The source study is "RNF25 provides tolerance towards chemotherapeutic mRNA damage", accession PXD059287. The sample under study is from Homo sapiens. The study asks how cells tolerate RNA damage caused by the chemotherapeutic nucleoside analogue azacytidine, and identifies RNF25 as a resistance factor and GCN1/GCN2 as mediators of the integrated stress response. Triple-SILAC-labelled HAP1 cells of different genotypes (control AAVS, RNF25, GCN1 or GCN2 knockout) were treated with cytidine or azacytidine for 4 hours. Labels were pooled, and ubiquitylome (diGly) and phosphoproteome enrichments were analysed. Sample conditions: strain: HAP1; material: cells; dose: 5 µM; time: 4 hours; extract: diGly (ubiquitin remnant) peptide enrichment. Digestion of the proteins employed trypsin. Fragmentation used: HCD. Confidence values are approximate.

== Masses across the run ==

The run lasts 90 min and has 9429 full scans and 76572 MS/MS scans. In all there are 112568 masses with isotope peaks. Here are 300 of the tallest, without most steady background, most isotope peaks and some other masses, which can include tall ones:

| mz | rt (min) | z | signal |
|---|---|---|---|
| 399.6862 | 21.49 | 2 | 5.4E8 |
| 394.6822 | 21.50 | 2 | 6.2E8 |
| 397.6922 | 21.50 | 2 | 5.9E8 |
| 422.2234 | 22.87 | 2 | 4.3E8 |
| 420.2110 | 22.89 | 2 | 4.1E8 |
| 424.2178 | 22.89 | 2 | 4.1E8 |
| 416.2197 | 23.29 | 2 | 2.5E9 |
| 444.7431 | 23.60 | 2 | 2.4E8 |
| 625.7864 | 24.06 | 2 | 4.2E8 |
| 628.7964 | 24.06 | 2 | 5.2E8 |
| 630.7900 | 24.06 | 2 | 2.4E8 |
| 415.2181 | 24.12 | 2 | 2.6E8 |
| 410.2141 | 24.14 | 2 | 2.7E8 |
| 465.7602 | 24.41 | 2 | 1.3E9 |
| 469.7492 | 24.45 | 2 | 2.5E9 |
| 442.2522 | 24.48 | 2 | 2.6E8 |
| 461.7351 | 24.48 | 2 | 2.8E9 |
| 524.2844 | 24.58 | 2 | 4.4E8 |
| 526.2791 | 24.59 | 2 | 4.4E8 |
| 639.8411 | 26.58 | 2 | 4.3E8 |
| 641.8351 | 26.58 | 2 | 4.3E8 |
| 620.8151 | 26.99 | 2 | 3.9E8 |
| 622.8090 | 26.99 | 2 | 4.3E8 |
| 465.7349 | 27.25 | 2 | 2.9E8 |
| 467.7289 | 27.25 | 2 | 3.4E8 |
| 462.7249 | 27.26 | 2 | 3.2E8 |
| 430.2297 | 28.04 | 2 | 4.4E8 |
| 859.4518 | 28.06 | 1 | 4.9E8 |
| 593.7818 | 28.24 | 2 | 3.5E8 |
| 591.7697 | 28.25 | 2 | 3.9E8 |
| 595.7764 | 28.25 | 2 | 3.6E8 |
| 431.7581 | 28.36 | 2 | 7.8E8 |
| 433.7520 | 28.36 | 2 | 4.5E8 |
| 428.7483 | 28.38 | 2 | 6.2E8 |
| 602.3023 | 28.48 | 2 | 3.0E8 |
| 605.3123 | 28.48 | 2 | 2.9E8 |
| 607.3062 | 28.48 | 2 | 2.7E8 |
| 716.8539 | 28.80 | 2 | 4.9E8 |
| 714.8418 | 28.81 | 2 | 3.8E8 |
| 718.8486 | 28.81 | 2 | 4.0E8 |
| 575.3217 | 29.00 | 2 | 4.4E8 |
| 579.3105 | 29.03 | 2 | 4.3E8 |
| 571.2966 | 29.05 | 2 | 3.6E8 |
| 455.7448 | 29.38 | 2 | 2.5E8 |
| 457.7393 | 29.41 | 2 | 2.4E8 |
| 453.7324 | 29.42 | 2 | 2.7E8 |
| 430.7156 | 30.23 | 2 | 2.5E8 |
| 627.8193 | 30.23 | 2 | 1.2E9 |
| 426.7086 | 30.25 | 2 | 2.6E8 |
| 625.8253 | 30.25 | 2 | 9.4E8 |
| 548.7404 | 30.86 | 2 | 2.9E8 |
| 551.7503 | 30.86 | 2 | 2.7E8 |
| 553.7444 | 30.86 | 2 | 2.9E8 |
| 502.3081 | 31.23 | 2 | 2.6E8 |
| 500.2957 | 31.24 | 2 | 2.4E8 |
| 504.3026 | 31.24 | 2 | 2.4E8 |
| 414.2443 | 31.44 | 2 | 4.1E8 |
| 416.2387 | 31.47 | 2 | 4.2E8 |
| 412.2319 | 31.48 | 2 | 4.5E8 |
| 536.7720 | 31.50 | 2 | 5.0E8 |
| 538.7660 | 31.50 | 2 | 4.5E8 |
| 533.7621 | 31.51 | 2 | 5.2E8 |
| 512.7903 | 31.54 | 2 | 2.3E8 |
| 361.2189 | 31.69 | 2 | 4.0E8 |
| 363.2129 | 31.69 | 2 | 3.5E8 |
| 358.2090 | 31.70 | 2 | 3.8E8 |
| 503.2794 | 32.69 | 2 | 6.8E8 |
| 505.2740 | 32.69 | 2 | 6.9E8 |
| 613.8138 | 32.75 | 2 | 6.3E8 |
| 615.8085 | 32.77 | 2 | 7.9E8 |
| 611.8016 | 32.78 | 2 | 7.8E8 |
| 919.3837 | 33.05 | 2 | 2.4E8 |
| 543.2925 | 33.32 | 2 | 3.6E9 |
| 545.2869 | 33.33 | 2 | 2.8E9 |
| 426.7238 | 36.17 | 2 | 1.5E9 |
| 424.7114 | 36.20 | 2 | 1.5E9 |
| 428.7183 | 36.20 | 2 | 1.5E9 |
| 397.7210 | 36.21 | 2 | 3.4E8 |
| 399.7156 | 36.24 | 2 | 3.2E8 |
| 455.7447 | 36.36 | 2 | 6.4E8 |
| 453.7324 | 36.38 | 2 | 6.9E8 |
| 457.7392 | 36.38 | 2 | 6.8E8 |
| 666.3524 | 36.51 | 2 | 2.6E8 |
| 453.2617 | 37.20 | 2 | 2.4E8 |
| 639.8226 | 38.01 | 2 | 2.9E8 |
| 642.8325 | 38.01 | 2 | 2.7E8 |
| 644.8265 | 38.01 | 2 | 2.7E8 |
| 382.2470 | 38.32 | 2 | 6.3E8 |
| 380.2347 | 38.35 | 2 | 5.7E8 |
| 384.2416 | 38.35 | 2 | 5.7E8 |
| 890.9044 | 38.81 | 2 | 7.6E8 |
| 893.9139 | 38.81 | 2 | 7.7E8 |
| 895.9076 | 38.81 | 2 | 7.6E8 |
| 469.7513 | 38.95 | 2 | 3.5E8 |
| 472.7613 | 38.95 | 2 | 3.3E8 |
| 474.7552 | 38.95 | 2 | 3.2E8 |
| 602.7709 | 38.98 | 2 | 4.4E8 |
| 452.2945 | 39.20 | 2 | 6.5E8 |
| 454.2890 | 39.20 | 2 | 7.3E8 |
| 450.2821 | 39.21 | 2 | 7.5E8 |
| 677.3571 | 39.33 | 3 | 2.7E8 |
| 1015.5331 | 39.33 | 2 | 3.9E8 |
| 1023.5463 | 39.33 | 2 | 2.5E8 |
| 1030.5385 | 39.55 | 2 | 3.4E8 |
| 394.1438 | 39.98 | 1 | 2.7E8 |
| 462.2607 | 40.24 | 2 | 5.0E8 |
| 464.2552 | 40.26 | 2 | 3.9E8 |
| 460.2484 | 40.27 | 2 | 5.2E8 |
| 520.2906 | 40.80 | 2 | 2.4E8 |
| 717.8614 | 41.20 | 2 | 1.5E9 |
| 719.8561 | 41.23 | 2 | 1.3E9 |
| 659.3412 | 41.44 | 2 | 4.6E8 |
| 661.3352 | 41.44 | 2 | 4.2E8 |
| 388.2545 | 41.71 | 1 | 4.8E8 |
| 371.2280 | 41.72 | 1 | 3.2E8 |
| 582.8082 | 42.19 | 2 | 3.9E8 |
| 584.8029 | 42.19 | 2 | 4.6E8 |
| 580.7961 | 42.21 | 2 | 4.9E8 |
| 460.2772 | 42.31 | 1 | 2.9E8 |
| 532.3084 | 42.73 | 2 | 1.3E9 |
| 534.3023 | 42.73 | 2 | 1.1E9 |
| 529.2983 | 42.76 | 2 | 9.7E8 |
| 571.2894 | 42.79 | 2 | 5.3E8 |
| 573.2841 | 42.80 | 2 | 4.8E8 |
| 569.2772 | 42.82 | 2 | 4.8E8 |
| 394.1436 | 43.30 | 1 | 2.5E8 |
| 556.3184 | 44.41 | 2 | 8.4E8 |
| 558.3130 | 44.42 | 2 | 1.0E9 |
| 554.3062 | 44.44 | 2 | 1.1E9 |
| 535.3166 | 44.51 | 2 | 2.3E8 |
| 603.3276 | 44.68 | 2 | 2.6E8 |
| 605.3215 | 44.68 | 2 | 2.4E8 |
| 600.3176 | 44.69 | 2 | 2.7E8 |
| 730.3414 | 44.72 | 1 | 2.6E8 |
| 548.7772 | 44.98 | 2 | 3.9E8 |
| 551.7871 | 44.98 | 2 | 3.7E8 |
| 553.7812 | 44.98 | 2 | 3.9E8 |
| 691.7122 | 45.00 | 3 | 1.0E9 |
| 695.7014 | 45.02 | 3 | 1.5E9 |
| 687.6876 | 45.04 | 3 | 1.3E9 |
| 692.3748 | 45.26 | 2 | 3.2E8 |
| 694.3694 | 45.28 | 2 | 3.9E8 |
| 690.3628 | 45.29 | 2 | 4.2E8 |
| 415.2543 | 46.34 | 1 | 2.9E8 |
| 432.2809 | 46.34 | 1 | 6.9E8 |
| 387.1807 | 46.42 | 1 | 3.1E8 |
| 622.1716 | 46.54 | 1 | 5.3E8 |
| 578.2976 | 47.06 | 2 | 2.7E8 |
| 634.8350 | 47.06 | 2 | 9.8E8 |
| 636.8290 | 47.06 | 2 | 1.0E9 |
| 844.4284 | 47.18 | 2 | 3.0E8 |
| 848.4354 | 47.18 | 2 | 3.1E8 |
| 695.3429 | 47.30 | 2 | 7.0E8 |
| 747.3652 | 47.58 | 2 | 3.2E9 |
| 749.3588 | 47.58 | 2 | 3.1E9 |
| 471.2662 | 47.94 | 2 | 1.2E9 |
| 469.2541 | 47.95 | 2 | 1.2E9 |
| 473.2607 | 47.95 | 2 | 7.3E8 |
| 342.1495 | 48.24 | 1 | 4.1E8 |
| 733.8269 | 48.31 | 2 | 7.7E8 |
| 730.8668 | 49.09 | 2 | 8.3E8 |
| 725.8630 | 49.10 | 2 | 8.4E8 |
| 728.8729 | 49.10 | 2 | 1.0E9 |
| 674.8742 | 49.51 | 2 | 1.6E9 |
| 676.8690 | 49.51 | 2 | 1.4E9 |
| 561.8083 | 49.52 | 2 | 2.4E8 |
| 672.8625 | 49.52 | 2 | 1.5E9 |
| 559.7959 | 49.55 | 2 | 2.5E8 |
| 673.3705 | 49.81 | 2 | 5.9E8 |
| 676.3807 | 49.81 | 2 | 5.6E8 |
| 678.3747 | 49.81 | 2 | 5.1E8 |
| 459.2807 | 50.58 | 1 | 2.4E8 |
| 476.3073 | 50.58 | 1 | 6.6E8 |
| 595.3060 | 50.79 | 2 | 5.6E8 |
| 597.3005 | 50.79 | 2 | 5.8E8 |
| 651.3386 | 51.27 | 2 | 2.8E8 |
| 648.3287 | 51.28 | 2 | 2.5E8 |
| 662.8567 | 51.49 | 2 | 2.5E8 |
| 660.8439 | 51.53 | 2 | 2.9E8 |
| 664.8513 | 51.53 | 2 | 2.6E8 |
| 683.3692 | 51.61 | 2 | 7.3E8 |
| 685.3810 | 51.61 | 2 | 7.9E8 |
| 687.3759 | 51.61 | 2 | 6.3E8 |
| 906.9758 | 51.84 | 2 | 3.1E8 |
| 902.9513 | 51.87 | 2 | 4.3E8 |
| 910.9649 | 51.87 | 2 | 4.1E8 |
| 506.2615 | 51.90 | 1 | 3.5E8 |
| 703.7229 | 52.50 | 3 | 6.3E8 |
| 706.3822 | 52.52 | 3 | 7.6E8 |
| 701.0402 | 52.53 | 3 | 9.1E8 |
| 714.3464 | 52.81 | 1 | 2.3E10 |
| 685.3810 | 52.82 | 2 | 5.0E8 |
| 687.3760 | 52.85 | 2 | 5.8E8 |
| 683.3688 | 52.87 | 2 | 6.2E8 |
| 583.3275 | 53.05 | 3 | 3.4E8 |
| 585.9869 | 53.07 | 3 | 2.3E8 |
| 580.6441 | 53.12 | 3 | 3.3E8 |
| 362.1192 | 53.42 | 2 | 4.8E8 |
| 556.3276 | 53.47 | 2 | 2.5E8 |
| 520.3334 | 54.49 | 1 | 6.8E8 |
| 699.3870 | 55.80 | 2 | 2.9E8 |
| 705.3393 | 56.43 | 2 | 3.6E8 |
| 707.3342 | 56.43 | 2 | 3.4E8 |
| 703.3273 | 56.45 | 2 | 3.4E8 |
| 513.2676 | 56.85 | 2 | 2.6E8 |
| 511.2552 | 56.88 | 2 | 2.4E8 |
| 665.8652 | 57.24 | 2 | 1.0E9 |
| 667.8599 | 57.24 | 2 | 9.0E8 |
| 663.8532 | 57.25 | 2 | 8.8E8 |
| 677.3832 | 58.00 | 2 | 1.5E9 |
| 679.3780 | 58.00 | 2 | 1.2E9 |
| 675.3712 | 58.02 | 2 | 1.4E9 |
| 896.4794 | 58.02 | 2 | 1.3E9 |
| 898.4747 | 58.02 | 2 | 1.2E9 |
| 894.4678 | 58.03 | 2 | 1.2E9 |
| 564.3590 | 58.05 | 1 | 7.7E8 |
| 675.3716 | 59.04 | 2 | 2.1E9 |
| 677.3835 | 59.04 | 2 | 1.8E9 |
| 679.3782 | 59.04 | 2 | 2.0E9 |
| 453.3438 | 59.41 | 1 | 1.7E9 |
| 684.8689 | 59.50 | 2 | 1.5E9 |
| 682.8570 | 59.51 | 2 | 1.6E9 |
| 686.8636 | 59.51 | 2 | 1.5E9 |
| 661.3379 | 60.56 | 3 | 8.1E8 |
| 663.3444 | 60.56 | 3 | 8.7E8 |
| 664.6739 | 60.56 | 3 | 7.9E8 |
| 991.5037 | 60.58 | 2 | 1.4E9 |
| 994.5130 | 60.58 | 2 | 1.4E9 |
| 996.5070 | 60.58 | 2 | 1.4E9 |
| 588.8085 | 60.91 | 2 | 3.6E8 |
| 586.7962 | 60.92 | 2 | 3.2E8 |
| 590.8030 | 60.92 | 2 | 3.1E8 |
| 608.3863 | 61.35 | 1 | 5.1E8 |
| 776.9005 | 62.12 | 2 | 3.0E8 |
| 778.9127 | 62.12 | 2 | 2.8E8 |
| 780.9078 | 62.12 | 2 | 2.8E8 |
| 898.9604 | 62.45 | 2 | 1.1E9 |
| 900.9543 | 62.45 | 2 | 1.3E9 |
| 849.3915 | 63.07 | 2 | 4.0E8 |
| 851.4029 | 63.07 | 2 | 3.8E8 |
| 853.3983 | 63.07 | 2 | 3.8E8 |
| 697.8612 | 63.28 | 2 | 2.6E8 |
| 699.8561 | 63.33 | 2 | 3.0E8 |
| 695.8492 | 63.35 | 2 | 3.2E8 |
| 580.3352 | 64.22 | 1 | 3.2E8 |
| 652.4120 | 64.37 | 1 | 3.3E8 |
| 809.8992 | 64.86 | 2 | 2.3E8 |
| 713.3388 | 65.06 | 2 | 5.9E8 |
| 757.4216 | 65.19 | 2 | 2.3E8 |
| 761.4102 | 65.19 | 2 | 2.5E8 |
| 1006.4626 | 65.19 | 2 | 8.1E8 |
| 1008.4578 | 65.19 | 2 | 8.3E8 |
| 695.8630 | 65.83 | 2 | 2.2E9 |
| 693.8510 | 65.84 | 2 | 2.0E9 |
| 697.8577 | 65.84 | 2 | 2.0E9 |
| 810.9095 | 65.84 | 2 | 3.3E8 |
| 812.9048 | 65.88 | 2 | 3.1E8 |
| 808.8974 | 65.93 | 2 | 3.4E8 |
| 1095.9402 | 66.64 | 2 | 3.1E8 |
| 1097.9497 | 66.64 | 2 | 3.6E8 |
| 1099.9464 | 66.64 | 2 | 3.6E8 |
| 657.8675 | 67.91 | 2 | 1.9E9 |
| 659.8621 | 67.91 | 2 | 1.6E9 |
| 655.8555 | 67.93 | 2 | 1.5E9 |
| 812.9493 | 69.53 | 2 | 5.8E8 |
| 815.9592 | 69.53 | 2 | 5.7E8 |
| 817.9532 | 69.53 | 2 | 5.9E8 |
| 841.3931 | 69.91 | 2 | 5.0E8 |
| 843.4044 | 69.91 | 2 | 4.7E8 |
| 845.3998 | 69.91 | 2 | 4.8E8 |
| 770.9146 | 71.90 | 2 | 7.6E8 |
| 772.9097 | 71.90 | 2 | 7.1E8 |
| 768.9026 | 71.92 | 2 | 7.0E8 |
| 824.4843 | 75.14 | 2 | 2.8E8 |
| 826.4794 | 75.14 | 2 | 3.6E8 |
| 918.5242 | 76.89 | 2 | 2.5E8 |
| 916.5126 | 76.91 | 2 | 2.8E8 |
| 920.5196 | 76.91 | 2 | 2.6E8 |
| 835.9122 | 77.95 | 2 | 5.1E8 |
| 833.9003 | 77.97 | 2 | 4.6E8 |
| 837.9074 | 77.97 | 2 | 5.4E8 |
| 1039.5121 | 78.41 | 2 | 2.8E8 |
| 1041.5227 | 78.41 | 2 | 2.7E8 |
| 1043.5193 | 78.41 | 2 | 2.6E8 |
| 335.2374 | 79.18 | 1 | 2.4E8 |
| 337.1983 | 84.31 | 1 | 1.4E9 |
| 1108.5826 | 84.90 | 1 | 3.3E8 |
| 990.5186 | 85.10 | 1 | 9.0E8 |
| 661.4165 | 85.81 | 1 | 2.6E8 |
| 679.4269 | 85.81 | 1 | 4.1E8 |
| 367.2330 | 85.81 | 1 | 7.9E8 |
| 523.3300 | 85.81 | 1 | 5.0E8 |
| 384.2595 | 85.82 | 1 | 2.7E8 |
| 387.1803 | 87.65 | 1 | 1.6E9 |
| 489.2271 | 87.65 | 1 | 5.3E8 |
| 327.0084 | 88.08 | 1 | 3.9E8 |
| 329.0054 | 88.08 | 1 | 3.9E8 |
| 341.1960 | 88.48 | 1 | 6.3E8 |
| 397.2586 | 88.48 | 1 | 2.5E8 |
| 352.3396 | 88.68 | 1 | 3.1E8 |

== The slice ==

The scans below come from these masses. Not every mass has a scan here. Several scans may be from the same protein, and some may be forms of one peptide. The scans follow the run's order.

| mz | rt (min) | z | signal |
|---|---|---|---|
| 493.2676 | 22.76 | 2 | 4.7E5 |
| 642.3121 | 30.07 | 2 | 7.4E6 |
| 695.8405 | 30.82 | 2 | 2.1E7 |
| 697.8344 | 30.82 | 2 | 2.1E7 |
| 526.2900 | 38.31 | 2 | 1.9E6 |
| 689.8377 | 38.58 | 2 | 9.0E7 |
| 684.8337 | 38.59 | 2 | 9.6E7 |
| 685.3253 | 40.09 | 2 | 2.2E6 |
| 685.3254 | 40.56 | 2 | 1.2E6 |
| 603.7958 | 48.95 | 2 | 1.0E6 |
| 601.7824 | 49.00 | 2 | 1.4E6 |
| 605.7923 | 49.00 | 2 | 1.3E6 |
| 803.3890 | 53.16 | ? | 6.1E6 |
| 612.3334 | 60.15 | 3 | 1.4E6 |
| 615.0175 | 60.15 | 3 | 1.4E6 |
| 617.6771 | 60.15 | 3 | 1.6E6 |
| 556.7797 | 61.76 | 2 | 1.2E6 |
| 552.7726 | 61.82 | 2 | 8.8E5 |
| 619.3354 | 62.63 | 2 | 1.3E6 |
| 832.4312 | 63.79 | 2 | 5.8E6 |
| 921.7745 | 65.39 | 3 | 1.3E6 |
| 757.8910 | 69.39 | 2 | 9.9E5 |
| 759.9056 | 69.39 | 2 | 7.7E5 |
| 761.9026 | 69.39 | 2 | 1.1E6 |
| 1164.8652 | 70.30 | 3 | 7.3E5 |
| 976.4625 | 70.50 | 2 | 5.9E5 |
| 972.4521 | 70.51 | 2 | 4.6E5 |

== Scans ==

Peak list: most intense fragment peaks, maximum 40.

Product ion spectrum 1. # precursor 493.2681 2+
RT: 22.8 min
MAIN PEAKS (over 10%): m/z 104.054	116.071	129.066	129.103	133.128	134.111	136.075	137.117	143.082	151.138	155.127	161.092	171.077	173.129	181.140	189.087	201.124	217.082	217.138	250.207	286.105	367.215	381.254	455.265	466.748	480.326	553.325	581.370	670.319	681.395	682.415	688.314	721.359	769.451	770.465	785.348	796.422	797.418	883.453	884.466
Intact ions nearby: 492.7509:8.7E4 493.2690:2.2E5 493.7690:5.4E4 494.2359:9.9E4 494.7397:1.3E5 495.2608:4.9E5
Top candidate: TDSTTVTVR[Label:13C(6)] (prob. 99%)
Peak identities: 173.129 [internal TV-CO], 181.140 [y1], 189.087 [a2], 201.124 [internal TV], 217.082 [b2], 286.105 [b3-H2O], 381.254 [y3], 480.326 [y4], 581.370 [y5], 682.415 [y6], 688.314 [b7-H2O], 769.451 [y7], 884.466 [y8]

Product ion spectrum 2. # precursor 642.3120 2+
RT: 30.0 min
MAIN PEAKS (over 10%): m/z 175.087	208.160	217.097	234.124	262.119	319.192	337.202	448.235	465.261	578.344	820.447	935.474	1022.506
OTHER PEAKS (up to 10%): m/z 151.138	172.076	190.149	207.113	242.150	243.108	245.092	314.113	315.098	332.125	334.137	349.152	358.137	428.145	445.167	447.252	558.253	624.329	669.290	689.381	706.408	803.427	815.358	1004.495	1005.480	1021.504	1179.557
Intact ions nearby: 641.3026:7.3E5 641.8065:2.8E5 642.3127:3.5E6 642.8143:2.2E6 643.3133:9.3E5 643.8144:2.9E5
Top candidate: NFSDNQLQEGK[Label:2H(4)] (prob. 99%)
Peak identities: 151.138 [y1], 190.149 [y2-H2O], 208.160 [y2], 234.124 [a2], 242.150 [internal QL], 243.108 [internal NQ], 245.092 [b2-NH3], 262.119 [b2], 319.192 [y3-H2O], 332.125 [b3-NH3], 337.202 [y3], 349.152 [b3], 358.137 [internal DNQ], 445.167 [internal SDNQ], 447.252 [y4-H2O], 448.235 [y4-NH3], 465.261 [y4], 578.344 [y5], 689.381 [y6-NH3], 706.408 [y6], 803.427 [y7-NH3], 820.447 [y7], 935.474 [y8], 1004.495 [y9-H2O], 1005.480 [y9-NH3], 1022.506 [y9]

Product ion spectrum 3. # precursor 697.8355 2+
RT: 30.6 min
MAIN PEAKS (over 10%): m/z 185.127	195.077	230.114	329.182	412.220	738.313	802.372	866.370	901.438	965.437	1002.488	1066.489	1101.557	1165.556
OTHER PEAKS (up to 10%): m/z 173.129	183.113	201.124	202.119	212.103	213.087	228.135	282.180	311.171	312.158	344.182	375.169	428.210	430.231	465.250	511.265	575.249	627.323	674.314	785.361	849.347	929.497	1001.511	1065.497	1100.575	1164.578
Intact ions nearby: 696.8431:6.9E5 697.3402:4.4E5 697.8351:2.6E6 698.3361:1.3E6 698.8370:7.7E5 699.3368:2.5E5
Top candidate: TQVTVQYM[Oxidation]QDR[Label:13C(6)15N(4)] (prob. 99%)
Peak identities: 173.129 [internal VT-CO], 183.113 [internal VT-H2O], 185.127 [y1], 201.124 [internal VT], 202.119 [a2], 212.103 [b2-H2O], 213.087 [b2-NH3], 228.135 [internal QV], 230.114 [b2], 311.171 [b3-H2O], 312.158 [b3-NH3], 329.182 [b3], 412.220 [b4-H2O], 428.210 [y3], 430.231 [b4], 575.249 [y4], 674.314 [y5-CH4SO], 738.313 [y5], 802.372 [y6-CH4SO], 849.347 [y6-NH3], 866.370 [y6], 901.438 [y7-CH4SO], 965.437 [y7], 1002.488 [y8-CH4SO], 1066.489 [y8], 1101.557 [y9-CH4SO], 1165.556 [y9]

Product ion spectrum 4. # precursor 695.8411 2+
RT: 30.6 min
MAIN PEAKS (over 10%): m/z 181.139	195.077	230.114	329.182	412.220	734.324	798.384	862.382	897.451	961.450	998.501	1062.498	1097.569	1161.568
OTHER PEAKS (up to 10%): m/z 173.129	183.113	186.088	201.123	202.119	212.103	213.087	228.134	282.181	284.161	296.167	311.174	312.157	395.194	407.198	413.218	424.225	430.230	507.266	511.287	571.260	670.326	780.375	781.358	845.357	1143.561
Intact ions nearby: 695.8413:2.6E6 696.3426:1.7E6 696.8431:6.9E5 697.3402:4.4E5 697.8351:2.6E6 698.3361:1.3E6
Against scan 3, this peptide measures about 3.99 Da lighter. Recurring here: that scan's b2, b3 and b4. Shifted by that mass: scan 3's y1 to 181.139, y3 to 424.225, y4 to 571.260, y5 to 734.324, y6 to 862.382.
Top candidate: TQVTVQYM[Oxidation]QDR[Label:13C(6)] (prob. 99%)
Peak identities: 173.129 [internal VT-CO], 181.139 [y1], 183.113 [internal VT-H2O], 201.123 [internal VT], 202.119 [a2], 212.103 [b2-H2O], 213.087 [b2-NH3], 228.134 [internal QV], 230.114 [b2], 296.167 [y2], 311.174 [b3-H2O], 312.157 [b3-NH3], 329.182 [b3], 407.198 [y3-NH3], 412.220 [b4-H2O], 424.225 [y3], 430.230 [b4], 507.266 [y4-CH4SO], 511.287 [b5-H2O], 571.260 [y4], 670.326 [y5-CH4SO], 734.324 [y5], 798.384 [y6-CH4SO], 845.357 [y6-NH3], 862.382 [y6], 897.451 [y7-CH4SO], 961.450 [y7], 998.501 [y8-CH4SO], 1062.498 [y8], 1097.569 [y9-CH4SO], 1143.561 [y9-H2O], 1161.568 [y9]

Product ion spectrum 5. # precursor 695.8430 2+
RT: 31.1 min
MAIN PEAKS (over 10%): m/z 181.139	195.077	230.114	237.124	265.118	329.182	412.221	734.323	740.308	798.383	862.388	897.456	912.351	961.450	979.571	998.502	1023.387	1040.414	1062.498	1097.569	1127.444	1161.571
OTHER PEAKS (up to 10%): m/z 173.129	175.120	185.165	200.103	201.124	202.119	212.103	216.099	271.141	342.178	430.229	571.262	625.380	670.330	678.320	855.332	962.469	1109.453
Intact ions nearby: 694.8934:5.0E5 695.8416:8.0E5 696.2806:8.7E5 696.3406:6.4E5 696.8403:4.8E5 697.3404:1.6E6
Same precursor as scan 4 and at about the same time. The peaks in common include that scan's b4, y1, y4, y5, y6, y7, y8 and y9.
Top candidate: TQVTVQYM[Oxidation]QDR[Label:13C(6)] (prob. 99%)
Peak identities: 181.139 [y1], 202.119 [a2], 212.103 [b2-H2O], 230.114 [b2], 329.182 [b3], 412.221 [b4-H2O], 430.229 [b4], 571.262 [y4], 670.330 [y5-CH4SO], 734.323 [y5], 798.383 [y6-CH4SO], 862.388 [y6], 897.456 [y7-CH4SO], 961.450 [y7], 998.502 [y8-CH4SO], 1062.498 [y8], 1097.569 [y9-CH4SO], 1161.571 [y9]

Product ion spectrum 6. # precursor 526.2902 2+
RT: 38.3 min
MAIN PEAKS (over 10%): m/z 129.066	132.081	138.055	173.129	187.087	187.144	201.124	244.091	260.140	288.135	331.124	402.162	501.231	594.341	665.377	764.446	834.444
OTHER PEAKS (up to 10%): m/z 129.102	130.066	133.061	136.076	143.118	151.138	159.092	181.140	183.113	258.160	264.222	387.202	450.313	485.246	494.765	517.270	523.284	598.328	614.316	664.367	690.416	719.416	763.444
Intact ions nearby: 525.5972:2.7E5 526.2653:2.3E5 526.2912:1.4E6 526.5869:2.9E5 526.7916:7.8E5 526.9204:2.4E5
Top candidate: TWVASNEIK[Label:2H(4)] (prob. 99%)
Peak identities: 151.138 [y1], 159.092 [imm W], 244.091 [internal NE], 260.140 [a2], 264.222 [y2], 288.135 [b2], 331.124 [internal SNE], 387.202 [b3], 402.162 [internal ASNE], 594.341 [y5], 665.377 [y6], 764.446 [y7]

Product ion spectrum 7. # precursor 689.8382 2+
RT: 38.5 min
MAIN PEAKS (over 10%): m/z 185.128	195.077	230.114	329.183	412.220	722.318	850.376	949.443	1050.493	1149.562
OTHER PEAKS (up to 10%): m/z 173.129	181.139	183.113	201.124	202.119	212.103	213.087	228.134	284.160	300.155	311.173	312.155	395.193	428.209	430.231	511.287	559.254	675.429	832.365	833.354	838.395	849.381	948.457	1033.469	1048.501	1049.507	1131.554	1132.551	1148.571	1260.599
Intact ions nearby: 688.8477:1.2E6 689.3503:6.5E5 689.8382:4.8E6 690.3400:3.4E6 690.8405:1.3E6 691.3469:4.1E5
Against scan 3, the neutral mass is about 15.99 Da lighter. The peaks in common include scan 3's b2, b3, b4, y1 and y3. Shifted by that mass: scan 3's y4 to 559.254, y5 to 722.318, y6 to 850.376, y7 to 949.443, y8 to 1050.493.
Top candidate: TQVTVQYMQDR[Label:13C(6)15N(4)] (prob. 99%)
Peak identities: 173.129 [internal VT-CO], 183.113 [internal VT-H2O], 185.128 [y1], 201.124 [internal VT], 202.119 [a2], 212.103 [b2-H2O], 213.087 [b2-NH3], 228.134 [internal QV], 230.114 [b2], 300.155 [y2], 311.173 [b3-H2O], 312.155 [b3-NH3], 329.183 [b3], 412.220 [b4-H2O], 428.209 [y3], 430.231 [b4], 511.287 [b5-H2O], 559.254 [y4], 722.318 [y5], 832.365 [y6-H2O], 833.354 [y6-NH3], 850.376 [y6], 949.443 [y7], 1033.469 [y8-NH3], 1050.493 [y8], 1131.554 [y9-H2O], 1132.551 [y9-H2O isotope], 1149.562 [y9], 1260.599 [y10-NH3]

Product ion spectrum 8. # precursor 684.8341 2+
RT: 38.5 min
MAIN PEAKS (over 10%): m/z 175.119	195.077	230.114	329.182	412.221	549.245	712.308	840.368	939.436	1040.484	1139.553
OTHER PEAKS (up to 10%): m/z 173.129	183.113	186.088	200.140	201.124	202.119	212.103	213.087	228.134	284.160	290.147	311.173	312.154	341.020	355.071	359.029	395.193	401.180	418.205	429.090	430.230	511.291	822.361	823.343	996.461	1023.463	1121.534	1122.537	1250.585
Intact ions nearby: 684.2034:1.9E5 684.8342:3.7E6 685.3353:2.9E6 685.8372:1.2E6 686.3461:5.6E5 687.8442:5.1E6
Compared with scan 7, this peptide measures about 10.01 Da lighter. Recurring here: that scan's b2, b3 and b4. Moved by the same mass: that scan's y1 to 175.119, y2 to 290.147, y3 to 418.205, y4 to 549.245, y5 to 712.308.
Top candidate: TQVTVQYMQDR (prob. 99%)
Peak identities: 173.129 [internal VT-CO], 175.119 [y1], 183.113 [internal VT-H2O], 200.140 [internal QV-CO], 201.124 [internal VT], 202.119 [a2], 212.103 [b2-H2O], 213.087 [b2-NH3], 228.134 [internal QV], 230.114 [b2], 290.147 [y2], 311.173 [b3-H2O], 312.154 [b3-NH3], 329.182 [b3], 401.180 [y3-NH3], 412.221 [b4-H2O], 418.205 [y3], 430.230 [b4], 511.291 [b5-H2O], 549.245 [y4], 712.308 [y5], 822.361 [y6-H2O], 823.343 [y6-NH3], 840.368 [y6], 939.436 [y7], 1023.463 [y8-NH3], 1040.484 [y8], 1121.534 [y9-H2O], 1139.553 [y9], 1250.585 [y10-NH3]

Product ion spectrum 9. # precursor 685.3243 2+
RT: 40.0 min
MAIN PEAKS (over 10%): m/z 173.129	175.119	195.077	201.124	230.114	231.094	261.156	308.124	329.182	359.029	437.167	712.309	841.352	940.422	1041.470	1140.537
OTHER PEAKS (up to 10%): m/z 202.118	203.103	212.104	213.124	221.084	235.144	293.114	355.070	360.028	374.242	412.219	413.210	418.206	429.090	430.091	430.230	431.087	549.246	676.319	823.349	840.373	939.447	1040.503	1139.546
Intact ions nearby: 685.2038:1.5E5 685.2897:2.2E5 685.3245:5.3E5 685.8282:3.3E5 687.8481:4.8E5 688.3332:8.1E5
Relative to scan 8, this peptide measures about 0.98 Da heavier. Recurring here: scan 8's b2, b3, b4, y1, y3, y4 and y5. Shifted by that mass: scan 8's y6 to 841.352, y7 to 940.422, y8 to 1041.470, y9 to 1140.537.
Top candidate: TQVTVQ[Deamidated]YMQDR (prob. 98%)
Peak identities: 173.129 [internal VT-CO], 175.119 [y1], 201.124 [internal VT], 202.118 [a2], 212.104 [b2-H2O], 230.114 [b2], 293.114 [internal Q[Deamidated]Y], 329.182 [b3], 412.219 [b4-H2O], 418.206 [y3], 430.230 [b4], 549.246 [y4], 676.319 [precursor-H2O^2+], 712.309 [y5], 823.349 [y6-H2O], 841.352 [y6], 940.422 [y7], 1041.470 [y8], 1140.537 [y9]

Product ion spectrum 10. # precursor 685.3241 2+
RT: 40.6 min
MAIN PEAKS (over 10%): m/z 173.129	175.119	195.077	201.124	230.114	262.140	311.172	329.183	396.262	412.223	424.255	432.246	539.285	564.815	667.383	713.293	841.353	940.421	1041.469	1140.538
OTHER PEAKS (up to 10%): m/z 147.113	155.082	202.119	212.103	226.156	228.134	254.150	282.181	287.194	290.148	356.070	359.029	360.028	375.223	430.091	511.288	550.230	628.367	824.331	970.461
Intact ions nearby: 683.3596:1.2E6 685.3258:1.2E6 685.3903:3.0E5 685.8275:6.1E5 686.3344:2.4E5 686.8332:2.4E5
Same precursor as scan 9. A modification may sit on another residue here, which would move the fragments between the two sites. Shared peaks include that scan's b2, b3, y1, y6, y7, y8 and y9.
Top candidate: TQVTVQYMQ[Deamidated]DR (prob. 95%)
Peak identities: 173.129 [internal VT-CO], 175.119 [y1], 201.124 [internal VT], 202.119 [a2], 212.103 [b2-H2O], 228.134 [internal QV], 230.114 [b2], 290.148 [y2], 311.172 [b3-H2O], 329.183 [b3], 412.223 [b4-H2O], 511.288 [b5-H2O], 550.230 [y4], 713.293 [y5], 824.331 [y6-NH3], 841.353 [y6], 940.421 [y7], 1041.469 [y8], 1140.538 [y9]

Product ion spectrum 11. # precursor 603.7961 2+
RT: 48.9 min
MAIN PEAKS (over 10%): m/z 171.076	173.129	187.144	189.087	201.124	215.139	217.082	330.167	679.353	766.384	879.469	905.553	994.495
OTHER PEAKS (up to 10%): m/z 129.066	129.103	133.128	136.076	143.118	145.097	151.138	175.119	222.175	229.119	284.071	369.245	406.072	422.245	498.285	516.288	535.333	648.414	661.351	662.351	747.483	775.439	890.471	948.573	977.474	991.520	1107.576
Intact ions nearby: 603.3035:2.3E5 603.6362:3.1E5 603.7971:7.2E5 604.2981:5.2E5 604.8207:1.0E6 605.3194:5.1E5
Top candidate: TDTDLYEFAK[Label:2H(4)] (prob. 90%)
Peak identities: 133.128 [y1-H2O], 136.076 [imm Y], 151.138 [y1], 189.087 [a2], 217.082 [b2], 222.175 [y2], 369.245 [y3], 498.285 [y4], 661.351 [y5]

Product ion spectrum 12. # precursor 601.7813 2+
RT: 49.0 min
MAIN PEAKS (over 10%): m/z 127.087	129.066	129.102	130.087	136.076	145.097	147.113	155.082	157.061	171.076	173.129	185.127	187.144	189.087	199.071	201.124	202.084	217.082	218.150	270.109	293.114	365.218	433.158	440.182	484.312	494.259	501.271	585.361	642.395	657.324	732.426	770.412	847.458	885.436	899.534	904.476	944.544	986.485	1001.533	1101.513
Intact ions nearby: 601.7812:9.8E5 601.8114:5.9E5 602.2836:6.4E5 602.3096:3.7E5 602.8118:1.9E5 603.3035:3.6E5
Relative to scan 11, this peptide measures about 4.03 Da lighter. The peaks in common include scan 11's b2. Shifted by that mass: that scan's y1 to 147.113, y2 to 218.150, y3 to 365.218, y4 to 494.259, y5 to 657.324.
Top candidate: TDTDLYEFAK (prob. 99%)
Peak identities: 129.102 [y1-H2O], 130.087 [y1-NH3], 136.076 [imm Y], 147.113 [y1], 189.087 [a2], 199.071 [b2-H2O], 201.124 [y2-NH3], 217.082 [b2], 218.150 [y2], 293.114 [internal YE], 365.218 [y3], 433.158 [b4], 440.182 [internal YEF], 494.259 [y4], 657.324 [y5], 770.412 [y6], 885.436 [y7], 986.485 [y8], 1101.513 [y9]

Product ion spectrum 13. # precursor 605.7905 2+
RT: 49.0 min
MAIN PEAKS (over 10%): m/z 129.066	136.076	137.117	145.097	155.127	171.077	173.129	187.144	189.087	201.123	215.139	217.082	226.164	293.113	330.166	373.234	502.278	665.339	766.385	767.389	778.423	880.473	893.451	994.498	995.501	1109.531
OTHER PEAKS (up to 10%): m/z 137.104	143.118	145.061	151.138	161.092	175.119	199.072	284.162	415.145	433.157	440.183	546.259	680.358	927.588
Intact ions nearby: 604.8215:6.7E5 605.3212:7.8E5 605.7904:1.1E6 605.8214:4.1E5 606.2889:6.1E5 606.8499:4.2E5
Against scan 12, the neutral mass is about 8.02 Da heavier. Recurring here: scan 12's b2 and b4. Moved by the same mass: scan 12's y1 to 155.127, y2 to 226.164, y3 to 373.234, y4 to 502.278, y5 to 665.339.
Top candidate: TDTDLYEFAK[Label:13C(6)15N(2)] (prob. 99%)
Peak identities: 136.076 [imm Y], 137.117 [y1-H2O], 155.127 [y1], 189.087 [a2], 199.072 [b2-H2O], 217.082 [b2], 226.164 [y2], 293.113 [internal YE], 330.166 [internal TDL], 373.234 [y3], 415.145 [b4-H2O], 433.157 [b4], 440.183 [internal YEF], 502.278 [y4], 546.259 [y9-H2O^2+], 665.339 [y5], 778.423 [y6], 893.451 [y7], 994.498 [y8], 995.501 [y8 isotope], 1109.531 [y9]

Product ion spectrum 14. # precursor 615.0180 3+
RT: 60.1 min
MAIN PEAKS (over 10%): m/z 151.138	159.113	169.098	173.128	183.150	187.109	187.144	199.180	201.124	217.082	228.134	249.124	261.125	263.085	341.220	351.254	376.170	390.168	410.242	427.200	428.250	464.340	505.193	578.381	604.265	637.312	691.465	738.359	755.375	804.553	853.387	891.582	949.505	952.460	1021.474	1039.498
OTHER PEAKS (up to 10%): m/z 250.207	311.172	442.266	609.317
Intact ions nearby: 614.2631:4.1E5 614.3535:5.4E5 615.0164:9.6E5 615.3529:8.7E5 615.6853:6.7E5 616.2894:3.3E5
Top candidate: TDK[Label:2H(4)]PYEDVSIINITVK[Label:2H(4)] (prob. 99%)
Peak identities: 151.138 [y1], 159.113 [internal VS-CO], 169.098 [internal VS-H2O], 173.128 [internal SI-CO], 187.109 [internal VS], 201.124 [internal SI], 217.082 [b2], 228.134 [internal IN], 250.207 [y2], 261.125 [internal PY], 341.220 [internal IIN], 351.254 [y3], 390.168 [internal PYE], 427.200 [b7^2+], 428.250 [b4-H2O], 442.266 [internal INIT], 464.340 [y4], 505.193 [internal PYED], 578.381 [y5], 604.265 [internal PYEDV], 609.317 [b5], 691.465 [y6], 738.359 [b6], 804.553 [y7], 853.387 [b7], 891.582 [y8], 952.460 [b8], 1021.474 [b9-H2O], 1039.498 [b9]

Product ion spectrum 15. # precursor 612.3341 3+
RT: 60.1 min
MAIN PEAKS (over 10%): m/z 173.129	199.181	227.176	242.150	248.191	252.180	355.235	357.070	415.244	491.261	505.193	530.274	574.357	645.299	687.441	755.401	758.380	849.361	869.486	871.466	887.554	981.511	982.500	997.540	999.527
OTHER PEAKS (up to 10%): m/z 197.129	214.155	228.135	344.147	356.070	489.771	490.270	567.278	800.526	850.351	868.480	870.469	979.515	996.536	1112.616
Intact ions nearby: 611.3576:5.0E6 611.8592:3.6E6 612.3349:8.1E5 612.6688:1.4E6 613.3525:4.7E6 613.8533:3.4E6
Top candidate: TDKPYEDVSIINITVK (prob. 90%)
Peak identities: 574.357 [y5], 687.441 [y6], 800.526 [y7], 849.361 [b7], 887.554 [y8]

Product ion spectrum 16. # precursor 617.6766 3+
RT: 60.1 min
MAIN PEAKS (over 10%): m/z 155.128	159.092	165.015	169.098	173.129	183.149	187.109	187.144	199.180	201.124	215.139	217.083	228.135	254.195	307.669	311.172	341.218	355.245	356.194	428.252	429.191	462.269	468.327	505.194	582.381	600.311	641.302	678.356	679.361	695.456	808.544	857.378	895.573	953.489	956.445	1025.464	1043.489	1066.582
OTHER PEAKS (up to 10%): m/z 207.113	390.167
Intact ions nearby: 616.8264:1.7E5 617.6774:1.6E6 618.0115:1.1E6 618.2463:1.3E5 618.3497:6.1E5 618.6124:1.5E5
Top candidate: TDK[Label:13C(6)15N(2)]PYEDVSIINITVK[Label:13C(6)15N(2)] (prob. 99%)
Peak identities: 155.128 [y1], 169.098 [internal VS-H2O], 173.129 [internal SI-CO], 187.109 [internal VS], 187.144 [internal IT-CO], 201.124 [internal SI], 215.139 [internal IT], 217.083 [b2], 228.135 [internal IN], 254.195 [y2], 341.218 [internal IIN], 355.245 [y3], 390.167 [internal PYE], 428.252 [internal SIIN], 429.191 [b7^2+], 468.327 [y4], 505.194 [internal PYED], 582.381 [y5], 695.456 [y6], 808.544 [y7], 857.378 [b7], 895.573 [y8], 956.445 [b8], 1025.464 [b9-H2O], 1043.489 [b9]

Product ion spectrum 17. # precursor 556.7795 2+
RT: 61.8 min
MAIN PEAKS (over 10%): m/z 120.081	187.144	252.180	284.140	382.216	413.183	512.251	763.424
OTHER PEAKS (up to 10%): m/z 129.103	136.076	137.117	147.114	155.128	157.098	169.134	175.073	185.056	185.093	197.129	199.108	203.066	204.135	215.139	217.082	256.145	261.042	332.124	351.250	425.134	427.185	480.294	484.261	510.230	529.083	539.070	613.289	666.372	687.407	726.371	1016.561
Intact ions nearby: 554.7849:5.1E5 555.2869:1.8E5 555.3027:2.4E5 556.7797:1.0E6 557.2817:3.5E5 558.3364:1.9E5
Top candidate: DSFPWEVPK[Label:13C(6)15N(2)] (prob. 99%)
Peak identities: 120.081 [imm F], 137.117 [y1-H2O], 155.128 [y1], 169.134 [internal VP-CO], 175.073 [a2], 185.056 [b2-H2O], 197.129 [internal VP], 203.066 [b2], 252.180 [y2], 256.145 [internal PW-CO], 284.140 [internal PW], 332.124 [b3-H2O], 351.250 [y3], 382.216 [y6^2+], 413.183 [internal PWE], 480.294 [y4], 512.251 [internal PWEV], 666.372 [y5], 763.424 [y6]

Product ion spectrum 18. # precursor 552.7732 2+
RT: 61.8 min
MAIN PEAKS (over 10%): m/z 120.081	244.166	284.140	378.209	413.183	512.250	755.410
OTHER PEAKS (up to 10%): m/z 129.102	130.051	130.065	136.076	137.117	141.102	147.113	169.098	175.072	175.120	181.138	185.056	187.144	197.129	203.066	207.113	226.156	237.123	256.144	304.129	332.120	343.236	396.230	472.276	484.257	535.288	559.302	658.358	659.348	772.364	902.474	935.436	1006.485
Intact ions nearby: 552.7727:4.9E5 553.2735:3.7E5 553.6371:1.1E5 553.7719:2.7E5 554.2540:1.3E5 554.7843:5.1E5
Compared with scan 17, the neutral mass is about 8.01 Da lighter. The peaks in common include scan 17's b2. Moved by the same mass: that scan's y1 to 147.113, y2 to 244.166, y3 to 343.236, y4 to 472.276, y5 to 658.358.
Top candidate: DSFPWEVPK (prob. 99%)
Peak identities: 120.081 [imm F], 129.102 [y1-H2O], 147.113 [y1], 175.072 [a2], 185.056 [b2-H2O], 197.129 [internal VP], 203.066 [b2], 226.156 [y2-H2O], 244.166 [y2], 256.144 [internal PW-CO], 284.140 [internal PW], 343.236 [y3], 378.209 [y6^2+], 413.183 [internal PWE], 472.276 [y4], 512.250 [internal PWEV], 658.358 [y5], 755.410 [y6], 902.474 [y7]

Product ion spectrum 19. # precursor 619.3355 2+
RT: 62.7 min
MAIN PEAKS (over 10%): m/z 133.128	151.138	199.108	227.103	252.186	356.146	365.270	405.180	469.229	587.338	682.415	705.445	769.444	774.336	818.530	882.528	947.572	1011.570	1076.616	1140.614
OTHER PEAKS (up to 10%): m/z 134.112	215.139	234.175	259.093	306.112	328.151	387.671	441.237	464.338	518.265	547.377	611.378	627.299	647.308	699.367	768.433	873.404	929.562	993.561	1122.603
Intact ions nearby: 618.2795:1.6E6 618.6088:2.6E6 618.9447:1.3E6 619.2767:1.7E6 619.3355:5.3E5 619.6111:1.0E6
Top candidate: PEMDLSTVITK[Label:2H(4)] (prob. 75%)
Peak identities: 133.128 [y1-H2O], 134.112 [y1-NH3], 151.138 [y1], 199.108 [a2], 215.139 [internal IT], 227.103 [b2], 234.175 [y2-H2O], 252.186 [y2], 365.270 [y3], 464.338 [y4], 547.377 [y5-H2O], 774.336 [b7], 873.404 [b8], 993.561 [y9-H2O], 1011.570 [y9], 1122.603 [y10-H2O], 1140.614 [y10]

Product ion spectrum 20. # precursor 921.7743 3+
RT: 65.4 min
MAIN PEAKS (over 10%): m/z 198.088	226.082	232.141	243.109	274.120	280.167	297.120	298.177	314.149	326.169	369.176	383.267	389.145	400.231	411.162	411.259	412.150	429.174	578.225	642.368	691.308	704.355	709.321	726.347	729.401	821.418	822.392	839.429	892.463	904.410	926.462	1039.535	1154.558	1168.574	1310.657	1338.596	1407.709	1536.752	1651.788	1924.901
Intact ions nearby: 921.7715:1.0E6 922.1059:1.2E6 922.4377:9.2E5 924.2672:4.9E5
Top candidate: QNADPSLISWDEPGVDFYSK[GG]PAGR (prob. 99%)
Peak identities: 226.082 [b2-NH3], 232.141 [y2], 243.109 [b2], 274.120 [internal SW], 280.167 [internal PSL-H2O], 297.120 [b3-NH3], 298.177 [internal PSL], 314.149 [b3], 369.176 [internal PGVD], 389.145 [internal SWD], 400.231 [y4], 411.162 [b4-H2O], 411.259 [internal PSLI], 412.150 [b4-NH3], 429.174 [b4], 642.368 [y5], 704.355 [y12^2+], 709.321 [b7-NH3], 726.347 [b7], 729.401 [y6], 821.418 [b8-H2O], 822.392 [b8-NH3], 839.429 [b8], 892.463 [y7], 926.462 [b9], 1039.535 [y8], 1154.558 [y9], 1310.657 [y11], 1338.596 [b12-H2O], 1407.709 [y12], 1536.752 [y13], 1651.788 [y14], 1924.901 [y16]

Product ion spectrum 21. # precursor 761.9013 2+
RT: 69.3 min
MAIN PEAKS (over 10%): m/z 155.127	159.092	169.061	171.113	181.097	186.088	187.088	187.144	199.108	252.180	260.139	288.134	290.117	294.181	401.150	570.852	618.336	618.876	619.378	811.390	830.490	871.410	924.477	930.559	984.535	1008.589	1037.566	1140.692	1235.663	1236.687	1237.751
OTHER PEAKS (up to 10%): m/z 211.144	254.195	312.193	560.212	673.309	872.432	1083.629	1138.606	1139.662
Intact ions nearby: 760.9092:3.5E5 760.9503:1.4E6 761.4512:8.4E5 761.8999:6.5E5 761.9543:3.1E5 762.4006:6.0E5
Top candidate: TWPTILDTDDIPK[Label:13C(6)15N(2)] (prob. 99%)
Peak identities: 155.127 [y1], 159.092 [imm W], 252.180 [y2], 260.139 [a2], 288.134 [b2], 294.181 [internal PTI-H2O], 312.193 [internal PTI], 618.336 [y11^2+], 811.390 [y7], 924.477 [y8], 1037.566 [y9], 1138.606 [y10], 1235.663 [y11]

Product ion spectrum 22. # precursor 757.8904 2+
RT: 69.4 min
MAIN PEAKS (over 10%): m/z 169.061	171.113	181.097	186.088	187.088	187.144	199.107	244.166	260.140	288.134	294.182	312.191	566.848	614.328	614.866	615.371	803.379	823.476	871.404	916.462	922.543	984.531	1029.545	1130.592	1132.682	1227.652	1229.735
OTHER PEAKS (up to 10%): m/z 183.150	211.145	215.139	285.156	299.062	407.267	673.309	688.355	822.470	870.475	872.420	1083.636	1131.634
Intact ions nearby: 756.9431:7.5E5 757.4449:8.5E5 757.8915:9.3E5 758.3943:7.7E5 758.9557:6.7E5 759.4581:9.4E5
Against scan 21, this peptide measures about 8.02 Da lighter. The peaks in common include that scan's b2. Moved by the same mass: that scan's y2 to 244.166, y7 to 803.379, y8 to 916.462, y9 to 1029.545, y10 to 1130.592.
Top candidate: TWPTILDTDDIPK (prob. 99%)
Peak identities: 244.166 [y2], 260.140 [a2], 288.134 [b2], 294.182 [internal PTI-H2O], 312.191 [internal PTI], 614.328 [y11^2+], 688.355 [y6], 803.379 [y7], 916.462 [y8], 1029.545 [y9], 1130.592 [y10], 1227.652 [y11]

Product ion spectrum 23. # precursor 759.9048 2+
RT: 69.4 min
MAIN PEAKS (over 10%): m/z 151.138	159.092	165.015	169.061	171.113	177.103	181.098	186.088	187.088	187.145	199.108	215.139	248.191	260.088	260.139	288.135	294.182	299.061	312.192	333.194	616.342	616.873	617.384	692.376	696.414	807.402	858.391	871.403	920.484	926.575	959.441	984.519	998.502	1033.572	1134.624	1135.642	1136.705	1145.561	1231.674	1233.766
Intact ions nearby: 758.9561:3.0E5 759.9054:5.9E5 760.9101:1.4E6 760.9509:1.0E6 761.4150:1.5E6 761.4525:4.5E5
Compared with scan 22, this peptide measures about 4.03 Da heavier. Shared peaks include scan 22's b2. Moved by the same mass: that scan's y2 to 248.191, y6 to 692.376, y7 to 807.402, y8 to 920.484, y9 to 1033.572.
Top candidate: TWPTILDTDDIPK[Label:2H(4)] (prob. 99%)
Peak identities: 151.138 [y1], 159.092 [imm W], 171.113 [internal PT-CO], 181.098 [internal PT-H2O], 187.145 [internal TI-CO], 199.108 [internal PT], 215.139 [internal TI], 248.191 [y2], 260.139 [a2], 288.135 [b2], 294.182 [internal PTI-H2O], 312.192 [internal PTI], 616.342 [y11^2+], 692.376 [y6], 807.402 [y7], 920.484 [y8], 1033.572 [y9], 1134.624 [y10], 1231.674 [y11]

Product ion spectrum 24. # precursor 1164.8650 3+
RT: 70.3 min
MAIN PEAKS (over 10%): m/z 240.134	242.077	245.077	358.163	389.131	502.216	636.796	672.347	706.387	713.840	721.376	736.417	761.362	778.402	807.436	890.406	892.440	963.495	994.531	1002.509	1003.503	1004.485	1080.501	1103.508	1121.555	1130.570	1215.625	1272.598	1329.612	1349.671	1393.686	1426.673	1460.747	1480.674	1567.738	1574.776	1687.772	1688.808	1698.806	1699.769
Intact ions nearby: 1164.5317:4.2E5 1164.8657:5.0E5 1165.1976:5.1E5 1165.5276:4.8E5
Top candidate: GSLSGDYLYIFDGSDGGVSSSPGPGDIEGSC[+125.0477]KK[+114.0429] picked at isotope +2 (prob. 50%) / GSLSGDYLYIFDGSDGGVSSSPGPGDIEGSC[+125.0477]K[+114.0429]K picked at isotope +2 (prob. 10%)
Too few site-determining ions to place the modification firmly.
Peak identities, taking the likeliest candidate: 240.134 [b3-H2O], 358.163 [internal DIE], 636.796 [y10^2+], 713.840 [y12^2+], 761.362 [y5], 890.406 [y6], 1003.503 [y7], 1080.501 [y21^2+], 1272.598 [y10], 1329.612 [y11], 1426.673 [y12], 1687.772 [y15]

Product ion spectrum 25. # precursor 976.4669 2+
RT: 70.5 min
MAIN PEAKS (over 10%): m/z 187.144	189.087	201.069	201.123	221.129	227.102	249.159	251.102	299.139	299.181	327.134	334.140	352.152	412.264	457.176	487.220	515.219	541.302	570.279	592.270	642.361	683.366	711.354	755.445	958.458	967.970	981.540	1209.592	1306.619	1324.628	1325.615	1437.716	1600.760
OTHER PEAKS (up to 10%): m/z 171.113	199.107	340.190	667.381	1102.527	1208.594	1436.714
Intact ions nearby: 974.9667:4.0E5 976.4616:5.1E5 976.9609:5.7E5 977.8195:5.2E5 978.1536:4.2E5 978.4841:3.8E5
Top candidate: TSYYLDC[+125.0477]PELTEIGSK[+8.0142] (prob. 90%)
Peak identities: 171.113 [internal IG], 189.087 [b2], 199.107 [internal PE-CO], 227.102 [internal PE], 251.102 [internal SY], 299.139 [internal YY-CO], 299.181 [y3], 327.134 [internal YY], 334.140 [b3-H2O], 340.190 [internal PEL], 352.152 [b3], 412.264 [y4], 457.176 [internal LDC[+125.0477]], 487.220 [a4], 515.219 [b4], 541.302 [y5], 570.279 [internal PELTE], 642.361 [y6], 683.366 [internal PELTEI], 755.445 [y7], 981.540 [y9], 1209.592 [y10], 1306.619 [y11-H2O], 1324.628 [y11], 1437.716 [y12], 1600.760 [y13]

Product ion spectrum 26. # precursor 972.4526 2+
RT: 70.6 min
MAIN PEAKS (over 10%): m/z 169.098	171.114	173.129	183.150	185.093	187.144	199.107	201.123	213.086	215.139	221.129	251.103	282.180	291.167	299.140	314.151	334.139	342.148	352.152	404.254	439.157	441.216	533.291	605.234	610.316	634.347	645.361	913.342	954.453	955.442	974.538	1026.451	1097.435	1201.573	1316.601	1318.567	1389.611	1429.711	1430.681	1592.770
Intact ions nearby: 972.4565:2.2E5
Against scan 25, this peptide measures about 8.03 Da lighter. Shared peaks include scan 25's b3. Moved by the same mass: that scan's y6 to 634.347, y10 to 1201.573, y11 to 1316.601, y12 to 1429.711.
Top candidate: TSYYLDC[+125.0477]PELTEIGSK (prob. 90%)
Peak identities: 291.167 [y3], 334.139 [b3-H2O], 352.152 [b3], 404.254 [y4], 533.291 [y5], 634.347 [y6], 1201.573 [y10], 1316.601 [y11], 1429.711 [y12], 1592.770 [y13]

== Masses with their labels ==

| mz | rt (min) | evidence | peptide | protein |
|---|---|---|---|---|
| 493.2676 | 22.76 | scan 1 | TDSTTVTVR[Label:13C(6)] | FAT4 |
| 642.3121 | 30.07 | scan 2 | NFSDNQLQEGK[Label:2H(4)] | TAGLN2 |
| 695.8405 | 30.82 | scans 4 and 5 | TQVTVQYM[Oxidation]QDR[Label:13C(6)] | MAT2A |
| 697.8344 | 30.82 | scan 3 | TQVTVQYM[Oxidation]QDR[Label:13C(6)15N(4)] | MAT2A |
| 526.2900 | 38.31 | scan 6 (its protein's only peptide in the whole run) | TWVASNEIK[Label:2H(4)] | CNOT3 (rests on one peptide) |
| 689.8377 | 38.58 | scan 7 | TQVTVQYMQDR[Label:13C(6)15N(4)] | MAT2A |
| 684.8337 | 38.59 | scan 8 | TQVTVQYMQDR | MAT2A |
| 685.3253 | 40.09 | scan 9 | TQVTVQ[Deamidated]YMQDR | MAT2A |
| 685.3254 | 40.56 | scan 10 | TQVTVQYMQ[Deamidated]DR | MAT2A |
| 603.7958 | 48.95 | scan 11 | TDTDLYEFAK[Label:2H(4)] | PPWD1 |
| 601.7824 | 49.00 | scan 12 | TDTDLYEFAK | PPWD1 |
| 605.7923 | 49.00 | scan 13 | TDTDLYEFAK[Label:13C(6)15N(2)] | PPWD1 |
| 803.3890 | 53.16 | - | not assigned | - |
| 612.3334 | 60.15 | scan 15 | TDKPYEDVSIINITVK | PPWD1 |
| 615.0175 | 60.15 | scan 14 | TDK[Label:2H(4)]PYEDVSIINITVK[Label:2H(4)] | PPWD1 |
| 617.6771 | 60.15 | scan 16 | TDK[Label:13C(6)15N(2)]PYEDVSIINITVK[Label:13C(6)15N(2)] | PPWD1 |
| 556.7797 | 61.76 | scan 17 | DSFPWEVPK[Label:13C(6)15N(2)] | MAT2A |
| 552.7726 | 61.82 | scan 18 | DSFPWEVPK | MAT2A |
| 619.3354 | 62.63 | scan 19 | PEMDLSTVITK[Label:2H(4)] (uncertain) | - |
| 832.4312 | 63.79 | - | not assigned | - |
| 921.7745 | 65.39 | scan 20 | QNADPSLISWDEPGVDFYSK[GG]PAGR | PIK3C2B |
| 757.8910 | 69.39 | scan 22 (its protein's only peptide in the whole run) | TWPTILDTDDIPK | DIP2A (rests on one peptide) |
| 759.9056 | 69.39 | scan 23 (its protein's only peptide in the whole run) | TWPTILDTDDIPK[Label:2H(4)] | DIP2A (rests on one peptide) |
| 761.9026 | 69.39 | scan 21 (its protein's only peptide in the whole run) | TWPTILDTDDIPK[Label:13C(6)15N(2)] | DIP2A (rests on one peptide) |
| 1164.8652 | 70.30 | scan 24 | GSLSGDYLYIFDGSDGGVSSSPGPGDIEGSC[+125.0477]KK[+114.0429] picked at isotope +2 (uncertain) | PIK3C2B, if the peptide is right |
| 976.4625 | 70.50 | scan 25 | TSYYLDC[+125.0477]PELTEIGSK[+8.0142] | FAT4 |
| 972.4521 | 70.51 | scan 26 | TSYYLDC[+125.0477]PELTEIGSK | FAT4 |

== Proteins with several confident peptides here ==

- Scans 1, 25 and 26: 2 peptides of Protocadherin Fat 4 (FAT4, Q6V0I7). These scans cover residues 2549-2557 and 2875-2890 of its 4981 residues.
- Scans 3, 4, 5, 7, 8, 9, 10, 17 and 18: 2 peptides of S-adenosylmethionine synthase isoform type-2 (MAT2A, P31153). These scans cover residues 182-192 and 383-391 of its 395 residues.
- Scans 11, 12, 13, 14, 15 and 16: 2 peptides of Peptidylprolyl isomerase domain and WD repeat-containing protein 1 (PPWD1, Q96BP3). These scans cover residues 269-278 and 631-646 of its 646 residues.